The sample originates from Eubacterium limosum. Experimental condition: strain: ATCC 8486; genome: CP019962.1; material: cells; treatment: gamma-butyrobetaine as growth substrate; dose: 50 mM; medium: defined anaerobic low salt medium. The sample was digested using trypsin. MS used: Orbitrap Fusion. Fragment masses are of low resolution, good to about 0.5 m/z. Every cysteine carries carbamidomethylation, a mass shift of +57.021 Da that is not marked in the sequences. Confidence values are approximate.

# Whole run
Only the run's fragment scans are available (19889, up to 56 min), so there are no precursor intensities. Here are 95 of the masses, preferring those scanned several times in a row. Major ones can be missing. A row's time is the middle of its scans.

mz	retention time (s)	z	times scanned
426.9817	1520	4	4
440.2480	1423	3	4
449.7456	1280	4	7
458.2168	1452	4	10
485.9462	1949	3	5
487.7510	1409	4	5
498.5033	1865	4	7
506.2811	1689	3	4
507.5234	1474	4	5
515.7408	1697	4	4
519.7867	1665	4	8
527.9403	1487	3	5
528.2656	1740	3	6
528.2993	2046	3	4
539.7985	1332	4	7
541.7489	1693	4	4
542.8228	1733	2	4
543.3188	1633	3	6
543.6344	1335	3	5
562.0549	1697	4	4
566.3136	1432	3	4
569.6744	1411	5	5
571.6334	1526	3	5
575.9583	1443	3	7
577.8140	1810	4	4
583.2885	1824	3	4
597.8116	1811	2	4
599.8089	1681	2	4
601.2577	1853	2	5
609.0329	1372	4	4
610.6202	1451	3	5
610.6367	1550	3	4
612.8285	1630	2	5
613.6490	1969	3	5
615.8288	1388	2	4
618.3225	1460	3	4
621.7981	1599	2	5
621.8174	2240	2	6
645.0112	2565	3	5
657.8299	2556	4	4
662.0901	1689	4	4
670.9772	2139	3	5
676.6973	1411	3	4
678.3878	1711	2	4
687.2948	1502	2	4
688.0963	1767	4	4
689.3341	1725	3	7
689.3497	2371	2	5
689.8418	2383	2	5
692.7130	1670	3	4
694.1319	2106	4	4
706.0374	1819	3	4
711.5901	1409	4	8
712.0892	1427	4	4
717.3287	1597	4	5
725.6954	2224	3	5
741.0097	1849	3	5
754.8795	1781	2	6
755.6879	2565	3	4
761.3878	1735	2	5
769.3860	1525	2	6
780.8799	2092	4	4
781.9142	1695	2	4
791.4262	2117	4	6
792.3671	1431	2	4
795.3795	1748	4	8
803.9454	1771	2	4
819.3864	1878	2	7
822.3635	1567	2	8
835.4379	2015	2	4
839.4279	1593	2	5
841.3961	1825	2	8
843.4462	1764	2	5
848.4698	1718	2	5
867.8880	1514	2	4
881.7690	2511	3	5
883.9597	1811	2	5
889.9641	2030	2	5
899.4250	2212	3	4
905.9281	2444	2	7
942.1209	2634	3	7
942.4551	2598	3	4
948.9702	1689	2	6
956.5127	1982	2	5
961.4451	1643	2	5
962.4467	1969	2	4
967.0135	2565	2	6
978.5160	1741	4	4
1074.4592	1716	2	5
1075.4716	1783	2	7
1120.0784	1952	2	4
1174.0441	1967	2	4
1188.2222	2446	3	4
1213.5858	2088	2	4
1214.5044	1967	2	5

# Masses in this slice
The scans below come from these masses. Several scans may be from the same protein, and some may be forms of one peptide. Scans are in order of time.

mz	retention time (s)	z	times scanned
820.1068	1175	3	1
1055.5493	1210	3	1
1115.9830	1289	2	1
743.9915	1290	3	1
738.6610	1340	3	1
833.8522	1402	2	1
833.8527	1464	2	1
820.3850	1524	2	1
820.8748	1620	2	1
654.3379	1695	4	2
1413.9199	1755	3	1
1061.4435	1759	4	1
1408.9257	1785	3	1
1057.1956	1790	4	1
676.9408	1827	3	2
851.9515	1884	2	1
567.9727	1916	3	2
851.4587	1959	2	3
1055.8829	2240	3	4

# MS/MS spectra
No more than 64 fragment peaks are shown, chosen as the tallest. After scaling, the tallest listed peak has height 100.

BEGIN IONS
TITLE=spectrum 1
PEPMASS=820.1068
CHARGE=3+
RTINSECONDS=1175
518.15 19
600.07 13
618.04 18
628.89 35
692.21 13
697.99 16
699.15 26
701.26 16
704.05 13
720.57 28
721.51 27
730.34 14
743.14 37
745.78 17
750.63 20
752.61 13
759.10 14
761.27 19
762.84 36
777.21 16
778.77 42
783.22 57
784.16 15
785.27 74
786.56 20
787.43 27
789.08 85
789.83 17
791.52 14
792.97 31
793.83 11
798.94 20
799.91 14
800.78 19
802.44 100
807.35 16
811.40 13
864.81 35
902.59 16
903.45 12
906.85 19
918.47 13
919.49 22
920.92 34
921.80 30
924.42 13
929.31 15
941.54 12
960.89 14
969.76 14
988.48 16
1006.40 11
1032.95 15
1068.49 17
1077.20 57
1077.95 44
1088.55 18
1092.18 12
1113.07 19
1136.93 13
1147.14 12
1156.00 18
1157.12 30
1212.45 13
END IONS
Likeliest peptide: unidentified

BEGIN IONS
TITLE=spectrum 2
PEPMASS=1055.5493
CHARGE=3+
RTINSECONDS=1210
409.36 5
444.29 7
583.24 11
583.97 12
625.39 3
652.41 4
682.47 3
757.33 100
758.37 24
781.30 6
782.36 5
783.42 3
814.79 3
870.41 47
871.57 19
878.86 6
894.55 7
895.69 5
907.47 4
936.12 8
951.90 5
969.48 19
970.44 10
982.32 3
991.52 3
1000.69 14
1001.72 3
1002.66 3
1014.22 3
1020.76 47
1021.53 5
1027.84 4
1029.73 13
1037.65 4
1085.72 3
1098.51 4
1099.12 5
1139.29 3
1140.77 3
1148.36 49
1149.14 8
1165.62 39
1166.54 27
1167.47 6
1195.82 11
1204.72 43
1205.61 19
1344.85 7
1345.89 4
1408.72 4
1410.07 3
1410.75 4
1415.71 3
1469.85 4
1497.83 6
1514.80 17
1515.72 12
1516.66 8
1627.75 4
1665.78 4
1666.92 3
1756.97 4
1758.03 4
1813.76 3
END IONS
Likeliest peptide: IIGIDLGTTNSCVAVLEGGEPVVIPNAEGNR 0.99
Interpreted peaks: {"583.24": "y11++", "625.39": "b6+", "682.47": "b7+", "757.33": "y7+", "758.37": "y7+ isotope", "870.41": "y8+", "871.57": "y8+ isotope", "878.86": "b17++", "907.47": "b18++", "936.12": "b19++", "969.48": "y9+", "970.44": "y9+ isotope", "991.52": "b20-H2O++", "1000.69": "b20++", "1098.51": "b22++", "1148.36": "b23++", "1165.62": "y11+", "1166.54": "y11+ isotope", "1195.82": "b24-H2O++", "1204.72": "b24++", "1408.72": "y14+", "1415.71": "b14+", "1469.85": "y29++", "1514.80": "b15+", "1515.72": "b15+ isotope", "1627.75": "b16+", "1756.97": "b17+", "1758.03": "b17+ isotope"}

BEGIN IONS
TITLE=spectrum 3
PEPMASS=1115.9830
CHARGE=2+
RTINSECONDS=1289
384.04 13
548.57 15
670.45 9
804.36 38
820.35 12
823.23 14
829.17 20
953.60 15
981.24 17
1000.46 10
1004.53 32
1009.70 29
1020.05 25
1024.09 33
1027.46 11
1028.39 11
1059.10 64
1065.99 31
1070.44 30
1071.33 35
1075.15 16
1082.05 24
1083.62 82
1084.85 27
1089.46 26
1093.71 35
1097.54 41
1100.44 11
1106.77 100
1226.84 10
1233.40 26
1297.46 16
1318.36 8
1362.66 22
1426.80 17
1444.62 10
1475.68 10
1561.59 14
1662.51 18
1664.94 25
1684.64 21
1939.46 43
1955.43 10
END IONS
Likeliest peptide: M[Oxidation]YEQTAQEQTAEQQSADQK at M+1 0.99
Interpreted peaks: {"548.57": "y5+", "804.36": "y7+", "1004.53": "y9+", "1106.77": "parent-H2O++", "1233.40": "y11+", "1297.46": "b11+", "1362.66": "y12+", "1426.80": "b12+", "1561.59": "y14+", "1662.51": "y15+"}

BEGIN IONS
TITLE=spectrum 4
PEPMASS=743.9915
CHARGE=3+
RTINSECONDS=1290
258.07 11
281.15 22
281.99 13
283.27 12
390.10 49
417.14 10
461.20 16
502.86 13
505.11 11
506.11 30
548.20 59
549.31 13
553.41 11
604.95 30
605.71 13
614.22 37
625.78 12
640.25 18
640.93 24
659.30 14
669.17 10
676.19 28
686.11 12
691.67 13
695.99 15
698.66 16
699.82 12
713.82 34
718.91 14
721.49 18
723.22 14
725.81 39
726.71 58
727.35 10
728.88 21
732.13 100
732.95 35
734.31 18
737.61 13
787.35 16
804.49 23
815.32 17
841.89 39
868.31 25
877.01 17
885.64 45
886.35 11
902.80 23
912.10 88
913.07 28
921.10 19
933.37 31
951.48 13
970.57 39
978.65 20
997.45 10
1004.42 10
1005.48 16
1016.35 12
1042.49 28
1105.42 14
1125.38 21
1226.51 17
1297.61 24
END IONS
Likeliest peptide: M[Oxidation]YEQTAQEQTAEQQSADQK 0.99
Interpreted peaks: {"258.07": "y2-NH3+", "390.10": "y3+", "461.20": "y4+", "502.86": "y9++", "548.20": "y5+", "549.31": "y5+ isotope", "553.41": "y10++", "604.95": "b10-H2O++", "614.22": "b10++", "640.25": "b11-H2O++", "669.17": "b5+", "676.19": "y6+", "713.82": "b12++", "723.22": "b6-NH3+", "787.35": "y7-NH3+", "841.89": "b14++", "868.31": "b7+", "885.64": "b15++", "912.10": "b16-H2O++", "921.10": "b16++", "933.37": "y8+", "951.48": "y17-H2O++", "978.65": "b17++", "997.45": "b8+", "1004.42": "y9+", "1105.42": "y10+", "1125.38": "b9+", "1226.51": "b10+", "1297.61": "b11+"}

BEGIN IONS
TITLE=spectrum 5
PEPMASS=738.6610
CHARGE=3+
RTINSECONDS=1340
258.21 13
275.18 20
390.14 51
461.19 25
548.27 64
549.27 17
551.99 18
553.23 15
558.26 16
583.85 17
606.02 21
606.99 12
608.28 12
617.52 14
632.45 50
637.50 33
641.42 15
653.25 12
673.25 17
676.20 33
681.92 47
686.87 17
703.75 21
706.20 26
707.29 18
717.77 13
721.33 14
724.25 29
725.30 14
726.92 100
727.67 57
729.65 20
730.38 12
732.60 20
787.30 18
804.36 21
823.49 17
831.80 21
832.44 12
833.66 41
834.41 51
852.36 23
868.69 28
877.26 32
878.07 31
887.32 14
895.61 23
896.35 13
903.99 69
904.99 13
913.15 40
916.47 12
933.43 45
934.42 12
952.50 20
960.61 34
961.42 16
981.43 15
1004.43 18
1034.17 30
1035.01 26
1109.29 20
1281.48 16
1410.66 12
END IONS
Compared with scan 4, the neutral mass is about 15.99 Da lighter. The peaks in common include scan 4's y3+, y4+, y5+, y6+, y8+ and y9+. Shifted by that mass, divided by the ion's charge: that scan's b5+ to 653.25, b7+ to 852.36, b8+ to 981.43, b9+ to 1109.29, b10++ to 606.02.
Likeliest peptide: MYEQTAQEQTAEQQSADQK 0.99
Interpreted peaks: {"275.18": "y2+", "390.14": "y3+", "461.19": "y4+", "548.27": "y5+", "549.27": "y5+ isotope", "606.02": "b10++", "608.28": "y11-H2O++", "617.52": "y11++", "632.45": "b11-H2O++", "641.42": "b11++", "653.25": "b5+", "676.20": "y6+", "681.92": "y12++", "706.20": "b6-H2O+ or b12++", "724.25": "b6+", "725.30": "b6+ isotope", "732.60": "parent-H2O+++", "787.30": "y7-NH3+", "804.36": "y7+", "831.80": "y15++", "833.66": "b14++", "852.36": "b7+", "877.26": "b15++", "896.35": "y16++", "903.99": "b16-H2O++", "913.15": "b16++", "933.43": "y8+", "934.42": "y8+ isotope", "960.61": "y17++", "981.43": "b8+", "1004.43": "y9+", "1034.17": "b18++", "1109.29": "b9+", "1281.48": "b11+", "1410.66": "b12+"}

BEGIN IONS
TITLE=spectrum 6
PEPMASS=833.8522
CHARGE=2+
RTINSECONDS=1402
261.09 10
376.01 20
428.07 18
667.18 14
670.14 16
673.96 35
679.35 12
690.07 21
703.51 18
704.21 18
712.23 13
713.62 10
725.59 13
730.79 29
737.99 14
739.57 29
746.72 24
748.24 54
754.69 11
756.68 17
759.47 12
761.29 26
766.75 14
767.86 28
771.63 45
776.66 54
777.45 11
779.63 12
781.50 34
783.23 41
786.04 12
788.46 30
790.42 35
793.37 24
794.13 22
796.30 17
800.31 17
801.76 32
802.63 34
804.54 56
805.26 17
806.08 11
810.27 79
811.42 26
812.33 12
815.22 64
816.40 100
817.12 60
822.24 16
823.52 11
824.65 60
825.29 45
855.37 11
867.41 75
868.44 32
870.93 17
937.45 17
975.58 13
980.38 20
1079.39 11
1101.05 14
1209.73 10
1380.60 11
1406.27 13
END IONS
Likeliest peptide: ATNGNN[Deamidated]NLGGDDFDNK 0.30 or ATN[Deamidated]GNNNLGGDDFDNK 0.30 or ATNGN[Deamidated]NNLGGDDFDNK 0.20 or ATNGNNN[Deamidated]LGGDDFDNK 0.15
Positional isomers that this scan does not fully resolve.
Interpreted peaks, taking the likeliest candidate: {"261.09": "y2+", "376.01": "y3+", "670.14": "b7-NH3+", "748.24": "y14++", "793.37": "y7-NH3+", "800.31": "b8+", "810.27": "y7+", "811.42": "y7+ isotope", "824.65": "parent-H2O++", "867.41": "y8+", "868.44": "y8+ isotope", "980.38": "y9+", "1209.73": "y11+", "1380.60": "y13+"}

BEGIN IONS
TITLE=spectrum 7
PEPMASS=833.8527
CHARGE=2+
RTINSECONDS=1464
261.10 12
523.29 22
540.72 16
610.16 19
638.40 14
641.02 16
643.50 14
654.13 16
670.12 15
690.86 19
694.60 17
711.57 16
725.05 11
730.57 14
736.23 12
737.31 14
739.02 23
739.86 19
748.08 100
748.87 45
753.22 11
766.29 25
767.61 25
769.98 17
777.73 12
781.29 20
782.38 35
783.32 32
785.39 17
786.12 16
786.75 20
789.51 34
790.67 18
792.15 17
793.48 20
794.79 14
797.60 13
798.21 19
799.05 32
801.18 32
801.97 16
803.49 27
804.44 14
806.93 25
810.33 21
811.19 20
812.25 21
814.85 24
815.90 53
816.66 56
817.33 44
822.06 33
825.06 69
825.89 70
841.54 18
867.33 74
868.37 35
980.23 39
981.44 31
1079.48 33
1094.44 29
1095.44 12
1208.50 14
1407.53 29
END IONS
Likeliest peptide: ATN[Deamidated]GNNNLGGDDFDNK 0.50 or ATNGN[Deamidated]NNLGGDDFDNK 0.40
Positional isomers that this scan does not fully resolve.
Interpreted peaks, taking the likeliest candidate: {"261.10": "y2+", "523.29": "y4+", "638.40": "y5+", "670.12": "b7-NH3+", "736.23": "y6-NH3+", "748.08": "y14++", "753.22": "y6+", "782.38": "b8-H2O+", "798.21": "y15++", "810.33": "y7+", "825.06": "parent-H2O++", "867.33": "y8+", "868.37": "y8+ isotope", "980.23": "y9+", "1094.44": "y10+", "1095.44": "y10+ isotope", "1208.50": "y11+"}

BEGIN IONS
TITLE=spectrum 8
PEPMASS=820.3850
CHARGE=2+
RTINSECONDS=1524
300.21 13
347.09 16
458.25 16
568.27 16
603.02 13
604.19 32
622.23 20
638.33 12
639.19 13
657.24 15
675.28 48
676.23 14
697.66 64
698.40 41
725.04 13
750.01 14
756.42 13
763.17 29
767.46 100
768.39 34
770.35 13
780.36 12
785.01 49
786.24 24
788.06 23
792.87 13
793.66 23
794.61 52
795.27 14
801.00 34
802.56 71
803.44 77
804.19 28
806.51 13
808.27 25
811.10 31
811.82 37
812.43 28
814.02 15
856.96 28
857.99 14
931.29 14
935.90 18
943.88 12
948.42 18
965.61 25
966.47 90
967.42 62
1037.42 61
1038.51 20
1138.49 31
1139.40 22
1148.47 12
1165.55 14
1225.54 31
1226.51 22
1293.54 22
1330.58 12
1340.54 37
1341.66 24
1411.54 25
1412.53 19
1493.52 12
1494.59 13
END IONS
Likeliest peptide: NNADSTAYQAEQSLK 0.99
Interpreted peaks: {"347.09": "y3+", "458.25": "y4-NH3+", "603.02": "b6+", "604.19": "y5+", "657.24": "y6-H2O+ or b7-NH3+", "675.28": "y6+", "676.23": "y6+ isotope", "803.44": "y7+", "811.10": "parent-H2O++", "948.42": "y8-H2O+", "966.47": "y8+", "967.42": "y8+ isotope", "1037.42": "y9+", "1038.51": "y9+ isotope", "1138.49": "y10+", "1139.40": "y10+ isotope", "1148.47": "b11-NH3+", "1225.54": "y11+", "1226.51": "y11+ isotope", "1293.54": "b12+", "1340.54": "y12+", "1341.66": "y12+ isotope", "1411.54": "y13+", "1412.53": "y13+ isotope", "1493.52": "b14+", "1494.59": "b14+ isotope"}

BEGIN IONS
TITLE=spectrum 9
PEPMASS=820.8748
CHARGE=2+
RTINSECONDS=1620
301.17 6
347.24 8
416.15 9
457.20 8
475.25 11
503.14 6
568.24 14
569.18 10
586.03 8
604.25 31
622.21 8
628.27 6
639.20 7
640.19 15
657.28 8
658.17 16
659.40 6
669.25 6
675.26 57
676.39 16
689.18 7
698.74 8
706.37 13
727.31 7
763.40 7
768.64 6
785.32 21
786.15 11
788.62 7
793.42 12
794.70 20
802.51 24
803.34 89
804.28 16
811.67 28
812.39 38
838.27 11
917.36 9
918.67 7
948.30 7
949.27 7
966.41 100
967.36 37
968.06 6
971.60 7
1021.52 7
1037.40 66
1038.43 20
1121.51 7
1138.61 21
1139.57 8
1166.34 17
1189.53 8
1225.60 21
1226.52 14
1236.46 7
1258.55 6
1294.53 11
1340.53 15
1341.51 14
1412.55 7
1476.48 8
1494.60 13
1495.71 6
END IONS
Against scan 8, this peptide measures about 0.98 Da heavier. Recurring here: scan 8's y3+, y7+, y8+, y10+, y11+ and y12+.
Likeliest peptide: N[Deamidated]NADSTAYQAEQSLK 0.85 or NN[Deamidated]ADSTAYQAEQSLK 0.15
Positional isomers that this scan does not fully resolve.
Interpreted peaks, taking the likeliest candidate: {"301.17": "b3+", "347.24": "y3+", "416.15": "b4+", "457.20": "y4-H2O+", "475.25": "y4+", "503.14": "b5+", "586.03": "b6-H2O+", "604.25": "y5+ or b6+", "657.28": "b7-H2O+ or y6-H2O+", "658.17": "b7-NH3+ or y6-NH3+", "675.26": "y6+ or b7+", "706.37": "y13++", "763.40": "y14++", "785.32": "y7-H2O+", "786.15": "y7-H2O+ isotope", "803.34": "y7+", "804.28": "y7+ isotope", "811.67": "parent-H2O++", "838.27": "b8+", "966.41": "y8+", "967.36": "y8+ isotope", "1037.40": "y9+ or b10+", "1121.51": "y10-NH3+", "1138.61": "y10+", "1139.57": "y10+ isotope", "1166.34": "b11+", "1225.60": "y11+", "1226.52": "y11+ isotope", "1294.53": "b12+", "1340.53": "y12+", "1341.51": "y12+ isotope", "1476.48": "b14-H2O+", "1494.60": "b14+", "1495.71": "b14+ isotope"}

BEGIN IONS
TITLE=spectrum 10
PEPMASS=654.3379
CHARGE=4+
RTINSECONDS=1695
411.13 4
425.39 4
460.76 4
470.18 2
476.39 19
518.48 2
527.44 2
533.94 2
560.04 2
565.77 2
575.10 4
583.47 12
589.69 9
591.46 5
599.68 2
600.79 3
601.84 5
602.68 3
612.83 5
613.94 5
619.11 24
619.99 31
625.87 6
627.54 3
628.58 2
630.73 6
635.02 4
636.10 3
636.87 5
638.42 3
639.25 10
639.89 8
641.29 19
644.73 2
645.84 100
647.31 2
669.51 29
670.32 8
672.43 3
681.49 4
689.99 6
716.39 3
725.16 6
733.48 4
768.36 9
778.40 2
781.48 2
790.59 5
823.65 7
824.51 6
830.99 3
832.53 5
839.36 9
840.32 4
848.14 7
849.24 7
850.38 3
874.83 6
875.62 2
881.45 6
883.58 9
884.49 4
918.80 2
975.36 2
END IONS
Likeliest peptide: KSQVFSTAADNQTAVDIHVLQGER 0.99
Interpreted peaks: {"476.39": "y8++", "583.47": "y10++ or y16-H2O+++", "589.69": "y16+++", "619.11": "y11++", "639.25": "b12++", "669.51": "y12++", "778.40": "b7+", "839.36": "y15-H2O++ or y15-NH3++", "883.58": "y16++"}

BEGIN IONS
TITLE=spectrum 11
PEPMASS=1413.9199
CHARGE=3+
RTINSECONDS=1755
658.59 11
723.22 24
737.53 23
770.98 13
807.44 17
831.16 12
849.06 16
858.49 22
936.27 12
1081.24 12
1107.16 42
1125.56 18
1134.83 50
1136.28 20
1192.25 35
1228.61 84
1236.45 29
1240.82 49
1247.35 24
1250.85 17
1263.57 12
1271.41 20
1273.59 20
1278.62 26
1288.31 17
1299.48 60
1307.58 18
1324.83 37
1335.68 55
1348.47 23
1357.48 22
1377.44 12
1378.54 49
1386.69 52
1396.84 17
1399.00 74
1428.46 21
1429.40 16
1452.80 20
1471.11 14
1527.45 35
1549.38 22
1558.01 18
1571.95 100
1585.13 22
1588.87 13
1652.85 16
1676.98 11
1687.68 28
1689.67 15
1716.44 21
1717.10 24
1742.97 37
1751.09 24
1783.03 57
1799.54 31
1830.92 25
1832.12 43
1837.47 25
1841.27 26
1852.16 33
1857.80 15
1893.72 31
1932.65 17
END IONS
Likeliest peptide: M[Oxidation]YEQTAQEQTAEQQSADQKGDDDVVEAEYEEVSDDDK 0.90
Interpreted peaks: {"723.22": "b6-NH3+", "807.44": "y7+", "936.27": "y8+", "1125.56": "b9+", "1134.83": "b20++", "1228.61": "y10+", "1236.45": "y22++", "1299.48": "y11+", "1307.58": "b23++", "1357.48": "b24++", "1428.46": "y12+", "1429.40": "y12+ isotope", "1471.11": "b26++", "1527.45": "y13+", "1558.01": "y28++", "1652.85": "b29++", "1717.10": "b30++", "1751.09": "y31++", "1932.65": "b34++"}

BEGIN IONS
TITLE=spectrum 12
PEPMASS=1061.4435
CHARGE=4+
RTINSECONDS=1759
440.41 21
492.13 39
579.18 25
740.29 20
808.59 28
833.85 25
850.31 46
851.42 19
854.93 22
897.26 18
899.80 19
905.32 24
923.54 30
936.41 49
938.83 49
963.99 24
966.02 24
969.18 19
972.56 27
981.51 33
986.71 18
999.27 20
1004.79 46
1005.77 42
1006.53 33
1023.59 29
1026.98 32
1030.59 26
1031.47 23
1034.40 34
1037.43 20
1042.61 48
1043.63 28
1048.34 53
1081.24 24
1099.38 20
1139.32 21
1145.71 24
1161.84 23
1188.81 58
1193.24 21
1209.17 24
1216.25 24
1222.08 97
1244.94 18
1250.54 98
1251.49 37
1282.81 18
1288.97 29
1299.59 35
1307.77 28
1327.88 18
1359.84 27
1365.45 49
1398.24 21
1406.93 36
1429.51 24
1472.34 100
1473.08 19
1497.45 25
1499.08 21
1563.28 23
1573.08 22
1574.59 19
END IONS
Likeliest peptide: M[Oxidation]YEQTAQEQTAEQQSADQKGDDDVVEAEYEEVSDDDK at M+3 0.55 or M[Oxidation]YEQTAQEQTAEQ[Deamidated]QSADQKGDDDVVEAEYEEVSDDDK at M+2 0.10 or M[Oxidation]YEQTAQEQ[Deamidated]TAEQQSADQKGDDDVVEAEYEEVSDDDK at M+2 0.10 or M[Oxidation]YEQTAQEQTAEQQ[Deamidated]SADQKGDDDVVEAEYEEVSDDDK at M+2 0.10 or something unlisted 0.15
Either deamidation, or the instrument picked a heavier isotope.
Interpreted peaks, taking the likeliest candidate: {"492.13": "y4+", "579.18": "y5+", "740.29": "b6+", "850.31": "b7-H2O+", "851.42": "b7-H2O+ isotope", "936.41": "y8+", "938.83": "y25+++", "986.71": "y17++", "1042.61": "b18++", "1099.38": "y9+", "1299.59": "y11+", "1307.77": "b23++", "1406.93": "b25++", "1472.34": "y26++"}

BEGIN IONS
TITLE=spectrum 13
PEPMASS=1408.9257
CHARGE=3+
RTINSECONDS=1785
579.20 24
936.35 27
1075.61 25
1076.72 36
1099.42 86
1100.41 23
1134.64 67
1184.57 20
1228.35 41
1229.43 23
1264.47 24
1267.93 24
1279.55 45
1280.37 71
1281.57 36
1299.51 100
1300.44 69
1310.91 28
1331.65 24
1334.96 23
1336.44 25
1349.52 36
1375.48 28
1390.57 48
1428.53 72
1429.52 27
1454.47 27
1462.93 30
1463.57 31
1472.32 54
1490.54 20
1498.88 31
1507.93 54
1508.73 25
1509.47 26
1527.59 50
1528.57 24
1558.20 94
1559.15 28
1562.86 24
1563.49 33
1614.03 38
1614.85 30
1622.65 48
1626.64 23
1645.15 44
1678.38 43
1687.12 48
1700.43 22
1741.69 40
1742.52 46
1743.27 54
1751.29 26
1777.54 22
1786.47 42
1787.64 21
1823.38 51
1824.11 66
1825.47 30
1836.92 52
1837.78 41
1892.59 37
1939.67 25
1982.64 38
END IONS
Likeliest peptide: MYEQTAQEQTAEQQSADQKGDDDVVEAEYEEVSDDDK at M+1 0.70 or MYEQTAQEQ[Deamidated]TAEQQSADQKGDDDVVEAEYEEVSDDDK 0.10 or MYEQTAQEQTAEQQ[Deamidated]SADQKGDDDVVEAEYEEVSDDDK 0.05 or MYEQTAQEQTAEQ[Deamidated]QSADQKGDDDVVEAEYEEVSDDDK 0.05
Either deamidation, or the instrument picked a heavier isotope.
Interpreted peaks, taking the likeliest candidate: {"579.20": "y5+", "936.35": "y8+", "1099.42": "y9+", "1100.41": "y9+ isotope", "1184.57": "b21++", "1228.35": "y10+", "1229.43": "y10+ isotope", "1264.47": "b11-NH3+", "1279.55": "y23++", "1299.51": "y11+", "1300.44": "y11+ isotope", "1310.91": "y35+++", "1349.52": "b24++", "1428.53": "y12+", "1429.52": "y12+ isotope", "1463.57": "b26++", "1472.32": "y26++", "1498.88": "b27++", "1507.93": "y27++", "1527.59": "y13+", "1528.57": "y13+ isotope", "1558.20": "y28++", "1563.49": "b28++", "1622.65": "y29++", "1626.64": "y14+", "1645.15": "b29++", "1687.12": "y30++", "1700.43": "b30-H2O++", "1741.69": "y15+", "1742.52": "y15+ isotope", "1786.47": "y32++", "1823.38": "b32++", "1836.92": "y33++", "1939.67": "b17+"}

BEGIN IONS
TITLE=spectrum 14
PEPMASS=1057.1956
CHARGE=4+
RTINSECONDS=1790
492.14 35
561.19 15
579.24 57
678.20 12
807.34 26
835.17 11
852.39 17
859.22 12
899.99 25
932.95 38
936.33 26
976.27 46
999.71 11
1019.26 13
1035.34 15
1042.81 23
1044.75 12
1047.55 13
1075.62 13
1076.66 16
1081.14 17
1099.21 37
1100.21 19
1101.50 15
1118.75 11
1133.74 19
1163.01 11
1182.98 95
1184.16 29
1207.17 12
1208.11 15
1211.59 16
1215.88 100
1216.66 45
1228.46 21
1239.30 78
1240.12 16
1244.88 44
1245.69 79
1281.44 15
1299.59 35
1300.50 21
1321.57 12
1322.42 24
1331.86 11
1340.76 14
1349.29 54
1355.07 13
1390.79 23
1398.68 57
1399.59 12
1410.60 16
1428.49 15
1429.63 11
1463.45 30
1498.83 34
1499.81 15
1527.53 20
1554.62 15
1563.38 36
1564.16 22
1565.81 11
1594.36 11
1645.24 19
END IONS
Likeliest peptide: MYEQTAQEQTAEQQSADQKGDDDVVEAEYEEVSDDDK at M+2 0.90
Interpreted peaks: {"492.14": "y4+", "561.19": "y5-H2O+", "579.24": "y5+", "678.20": "y6+", "807.34": "y7+", "852.39": "b7+", "936.33": "y8+", "1228.46": "y10+", "1281.44": "b11+", "1299.59": "y11+ or b23++", "1349.29": "b24++", "1398.68": "b25++", "1410.60": "b12+", "1428.49": "y12+", "1429.63": "y12+ isotope", "1498.83": "b27++", "1527.53": "y13+", "1563.38": "b28++"}

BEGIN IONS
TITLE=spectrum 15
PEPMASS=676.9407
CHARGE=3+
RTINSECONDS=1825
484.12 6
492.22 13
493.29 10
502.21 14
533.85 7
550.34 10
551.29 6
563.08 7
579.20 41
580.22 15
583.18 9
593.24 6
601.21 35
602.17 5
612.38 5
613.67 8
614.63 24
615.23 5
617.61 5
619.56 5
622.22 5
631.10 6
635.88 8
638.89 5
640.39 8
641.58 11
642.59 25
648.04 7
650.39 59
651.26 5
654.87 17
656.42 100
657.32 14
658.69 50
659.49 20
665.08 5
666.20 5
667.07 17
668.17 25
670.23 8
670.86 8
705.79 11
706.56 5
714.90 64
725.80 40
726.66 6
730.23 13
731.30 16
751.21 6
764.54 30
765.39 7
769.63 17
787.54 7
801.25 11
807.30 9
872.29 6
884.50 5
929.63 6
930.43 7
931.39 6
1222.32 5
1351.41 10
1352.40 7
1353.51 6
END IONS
Likeliest peptide: GDDDVVEAEYEEVSDDDK 0.99
Interpreted peaks: {"484.12": "b5-H2O+", "492.22": "y4+", "502.21": "b5+", "550.34": "y9++", "579.20": "y5+", "580.22": "y5+ isotope", "583.18": "b6-H2O+", "601.21": "b6+", "602.17": "b6+ isotope", "614.63": "y10++", "650.39": "y11++", "705.79": "y12-H2O++", "714.90": "y12++", "725.80": "b13++", "730.23": "b7+", "764.54": "y13++", "769.63": "b14++", "801.25": "b8+", "807.30": "y7+", "884.50": "b16++", "930.43": "b9+", "1222.32": "b11+", "1351.41": "b12+", "1352.40": "b12+ isotope"}

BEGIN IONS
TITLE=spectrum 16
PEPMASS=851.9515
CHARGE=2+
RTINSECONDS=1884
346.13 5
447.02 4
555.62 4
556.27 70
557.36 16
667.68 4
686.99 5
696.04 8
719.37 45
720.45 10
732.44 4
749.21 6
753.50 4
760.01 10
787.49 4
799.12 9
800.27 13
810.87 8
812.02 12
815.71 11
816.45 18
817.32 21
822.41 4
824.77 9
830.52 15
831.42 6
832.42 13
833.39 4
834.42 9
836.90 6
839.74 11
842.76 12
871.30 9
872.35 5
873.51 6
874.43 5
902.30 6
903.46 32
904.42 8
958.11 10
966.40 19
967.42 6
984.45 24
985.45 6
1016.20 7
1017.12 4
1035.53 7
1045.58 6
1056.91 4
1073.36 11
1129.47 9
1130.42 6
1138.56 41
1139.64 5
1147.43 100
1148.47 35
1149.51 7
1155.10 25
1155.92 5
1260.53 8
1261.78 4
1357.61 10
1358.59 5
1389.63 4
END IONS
Likeliest peptide: AIEELN[Deamidated]EALYPIAQK 0.40 or something unlisted 0.60
Interpreted peaks: {"346.13": "y3+", "556.27": "y5+ or b5+", "719.37": "y6+", "720.45": "y6+ isotope", "760.01": "y13++", "800.27": "b7+", "816.45": "y14++", "832.42": "y7+", "833.39": "y7+ isotope", "842.76": "parent-H2O++", "871.30": "b8+", "872.35": "b8+ isotope", "903.46": "y8+", "904.42": "y8+ isotope", "966.40": "b9-H2O+", "984.45": "b9+", "985.45": "b9+ isotope", "1129.47": "b10-H2O+", "1147.43": "y10+ or b10+", "1260.53": "y11+", "1357.61": "b12+", "1358.59": "b12+ isotope", "1389.63": "y12+"}

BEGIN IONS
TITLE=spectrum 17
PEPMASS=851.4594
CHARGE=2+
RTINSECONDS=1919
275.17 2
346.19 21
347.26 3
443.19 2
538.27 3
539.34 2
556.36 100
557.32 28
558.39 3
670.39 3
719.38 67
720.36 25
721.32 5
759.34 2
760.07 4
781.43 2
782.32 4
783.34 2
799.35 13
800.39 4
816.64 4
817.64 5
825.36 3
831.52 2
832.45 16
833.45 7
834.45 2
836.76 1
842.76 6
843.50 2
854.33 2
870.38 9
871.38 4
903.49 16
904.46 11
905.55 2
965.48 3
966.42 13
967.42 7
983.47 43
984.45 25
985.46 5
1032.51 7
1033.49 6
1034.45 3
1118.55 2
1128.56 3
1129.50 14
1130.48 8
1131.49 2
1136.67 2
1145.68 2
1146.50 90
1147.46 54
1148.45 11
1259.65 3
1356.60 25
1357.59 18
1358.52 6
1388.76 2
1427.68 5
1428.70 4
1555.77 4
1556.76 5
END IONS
Likeliest peptide: AIEELNEALYPIAQK 0.99
Interpreted peaks: {"275.17": "y2+", "346.19": "y3+", "443.19": "b4+", "556.36": "y5+ or b5+", "670.39": "b6+", "719.38": "y6+", "720.36": "y6+ isotope", "781.43": "b7-H2O+", "782.32": "b7-NH3+", "783.34": "b7-NH3+ isotope", "799.35": "b7+", "800.39": "b7+ isotope", "832.45": "y7+", "833.45": "y7+ isotope", "870.38": "b8+", "871.38": "b8+ isotope", "903.49": "y8+", "904.46": "y8+ isotope", "965.48": "b9-H2O+", "966.42": "b9-NH3+", "967.42": "b9-NH3+ isotope", "983.47": "b9+", "984.45": "b9+ isotope", "1032.51": "y9+", "1129.50": "b10-NH3+", "1130.48": "b10-NH3+ isotope", "1146.50": "y10+ or b10+", "1259.65": "y11+", "1356.60": "b12+", "1357.59": "b12+ isotope", "1427.68": "b13+", "1428.70": "b13+ isotope", "1555.77": "b14+", "1556.76": "b14+ isotope"}

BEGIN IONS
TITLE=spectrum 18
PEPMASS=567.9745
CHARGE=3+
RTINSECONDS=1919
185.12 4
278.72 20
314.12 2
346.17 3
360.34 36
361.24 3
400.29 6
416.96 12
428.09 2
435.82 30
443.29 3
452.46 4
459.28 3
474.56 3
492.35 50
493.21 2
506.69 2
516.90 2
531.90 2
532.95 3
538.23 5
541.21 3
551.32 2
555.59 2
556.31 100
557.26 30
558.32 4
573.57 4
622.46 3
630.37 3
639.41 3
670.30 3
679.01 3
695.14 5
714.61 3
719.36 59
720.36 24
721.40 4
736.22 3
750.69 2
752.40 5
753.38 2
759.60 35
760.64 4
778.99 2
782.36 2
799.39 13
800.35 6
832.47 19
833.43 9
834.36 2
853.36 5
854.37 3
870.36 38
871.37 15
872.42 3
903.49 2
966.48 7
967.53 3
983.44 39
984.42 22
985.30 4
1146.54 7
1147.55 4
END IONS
The same neutral mass as scan 17, at another charge and at about the same time. Recurring here: that scan's b6+, b7+, b8+, b9+, y3+, y6+, y7+ and y8+.
Likeliest peptide: AIEELNEALYPIAQK 0.99
Interpreted peaks: {"185.12": "b2+", "278.72": "y5++ or b5++", "314.12": "b3+", "346.17": "y3+", "360.34": "y6++", "400.29": "b7++", "416.96": "y7++", "435.82": "b8++", "443.29": "b4+", "452.46": "y8++", "459.28": "y4+", "492.35": "b9++", "516.90": "y9++", "556.31": "y5+ or b5+", "630.37": "y11++", "670.30": "b6+", "679.01": "b12++", "719.36": "y6+", "720.36": "y6+ isotope", "759.60": "y13++", "782.36": "b7-NH3+", "799.39": "b7+", "800.35": "b7+ isotope", "832.47": "y7+", "833.43": "y7+ isotope", "853.36": "b8-NH3+", "854.37": "b8-NH3+ isotope", "870.36": "b8+", "871.37": "b8+ isotope", "903.49": "y8+", "966.48": "b9-NH3+", "967.53": "b9-NH3+ isotope", "983.44": "b9+", "984.42": "b9+ isotope"}

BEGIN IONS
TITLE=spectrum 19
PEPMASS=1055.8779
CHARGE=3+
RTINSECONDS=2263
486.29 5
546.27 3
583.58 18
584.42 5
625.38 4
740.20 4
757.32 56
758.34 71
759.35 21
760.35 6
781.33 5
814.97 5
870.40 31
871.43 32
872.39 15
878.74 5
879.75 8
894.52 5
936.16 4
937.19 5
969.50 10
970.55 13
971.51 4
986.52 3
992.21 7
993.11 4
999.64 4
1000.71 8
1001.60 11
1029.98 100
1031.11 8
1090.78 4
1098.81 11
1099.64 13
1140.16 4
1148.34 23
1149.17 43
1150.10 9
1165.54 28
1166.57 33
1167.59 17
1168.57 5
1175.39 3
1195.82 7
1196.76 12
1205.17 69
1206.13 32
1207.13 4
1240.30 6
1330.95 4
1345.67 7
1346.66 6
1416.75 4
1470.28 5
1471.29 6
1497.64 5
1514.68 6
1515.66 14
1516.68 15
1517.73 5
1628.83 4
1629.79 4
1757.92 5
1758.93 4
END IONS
Relative to scan 2, this peptide measures about 0.99 Da heavier. Shared peaks include scan 2's b23++, b24++, y7+, y8+, y9+, y11+, y11++ and y29++.
Likeliest peptide: IIGIDLGTTN[Deamidated]SCVAVLEGGEPVVIPNAEGNR 0.80 or something unlisted 0.20
Interpreted peaks: {"546.27": "y5+", "583.58": "y11++", "625.38": "b6+", "740.20": "y7-NH3+", "757.32": "y7+", "758.34": "b15++", "814.97": "b16++", "870.40": "y8+", "879.75": "b17++", "969.50": "y9+", "999.64": "b10+", "1098.81": "b22++", "1148.34": "b23++", "1165.54": "y11+", "1205.17": "b24++", "1345.67": "b13+", "1346.66": "b13+ isotope", "1416.75": "b14+", "1470.28": "y29++", "1515.66": "b15+", "1516.68": "b15+ isotope", "1628.83": "b16+", "1629.79": "b16+ isotope", "1757.92": "b17+", "1758.93": "b17+ isotope"}

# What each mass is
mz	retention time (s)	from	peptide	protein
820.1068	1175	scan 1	unknown	-
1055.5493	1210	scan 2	IIGIDLGTTNSCVAVLEGGEPVVIPNAEGNR	dnaK
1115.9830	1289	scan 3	M[Oxidation]YEQTAQEQTAEQQSADQK at M+1	dnaK
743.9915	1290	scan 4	M[Oxidation]YEQTAQEQTAEQQSADQK	dnaK
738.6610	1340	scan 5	MYEQTAQEQTAEQQSADQK	dnaK
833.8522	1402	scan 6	ATNGNN[Deamidated]NLGGDDFDNK (site uncertain)	dnaK
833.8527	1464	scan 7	ATN[Deamidated]GNNNLGGDDFDNK (site uncertain)	dnaK
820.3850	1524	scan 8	NNADSTAYQAEQSLK	dnaK
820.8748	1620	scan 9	N[Deamidated]NADSTAYQAEQSLK (site uncertain)	dnaK
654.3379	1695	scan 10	KSQVFSTAADNQTAVDIHVLQGER	dnaK
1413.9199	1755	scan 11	M[Oxidation]YEQTAQEQTAEQQSADQKGDDDVVEAEYEEVSDDDK	dnaK
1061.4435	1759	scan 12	M[Oxidation]YEQTAQEQTAEQQSADQKGDDDVVEAEYEEVSDDDK at M+3 (uncertain)	dnaK, if the peptide is right
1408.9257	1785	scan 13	MYEQTAQEQTAEQQSADQKGDDDVVEAEYEEVSDDDK at M+1 (uncertain)	dnaK
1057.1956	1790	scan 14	MYEQTAQEQTAEQQSADQKGDDDVVEAEYEEVSDDDK at M+2	dnaK
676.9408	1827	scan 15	GDDDVVEAEYEEVSDDDK	dnaK
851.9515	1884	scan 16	AIEELN[Deamidated]EALYPIAQK (only a guess)	dnaK, if the peptide is right
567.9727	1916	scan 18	AIEELNEALYPIAQK	dnaK
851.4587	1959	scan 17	AIEELNEALYPIAQK	dnaK
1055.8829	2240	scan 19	IIGIDLGTTN[Deamidated]SCVAVLEGGEPVVIPNAEGNR (uncertain)	dnaK, if the peptide is right

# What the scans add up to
- Scans 2, 3, 4, 5, 6, 7, 8, 9, 10, 11, 13, 14, 15, 17 and 18: 8 peptides of Chaperone protein DnaK (dnaK, A0AAC9QTZ0). These scans cover residues 6-36, 193-208, 395-418, 510-524 and 560-611 of its 611 residues. Scans 12, 16 and 19 may belong here too.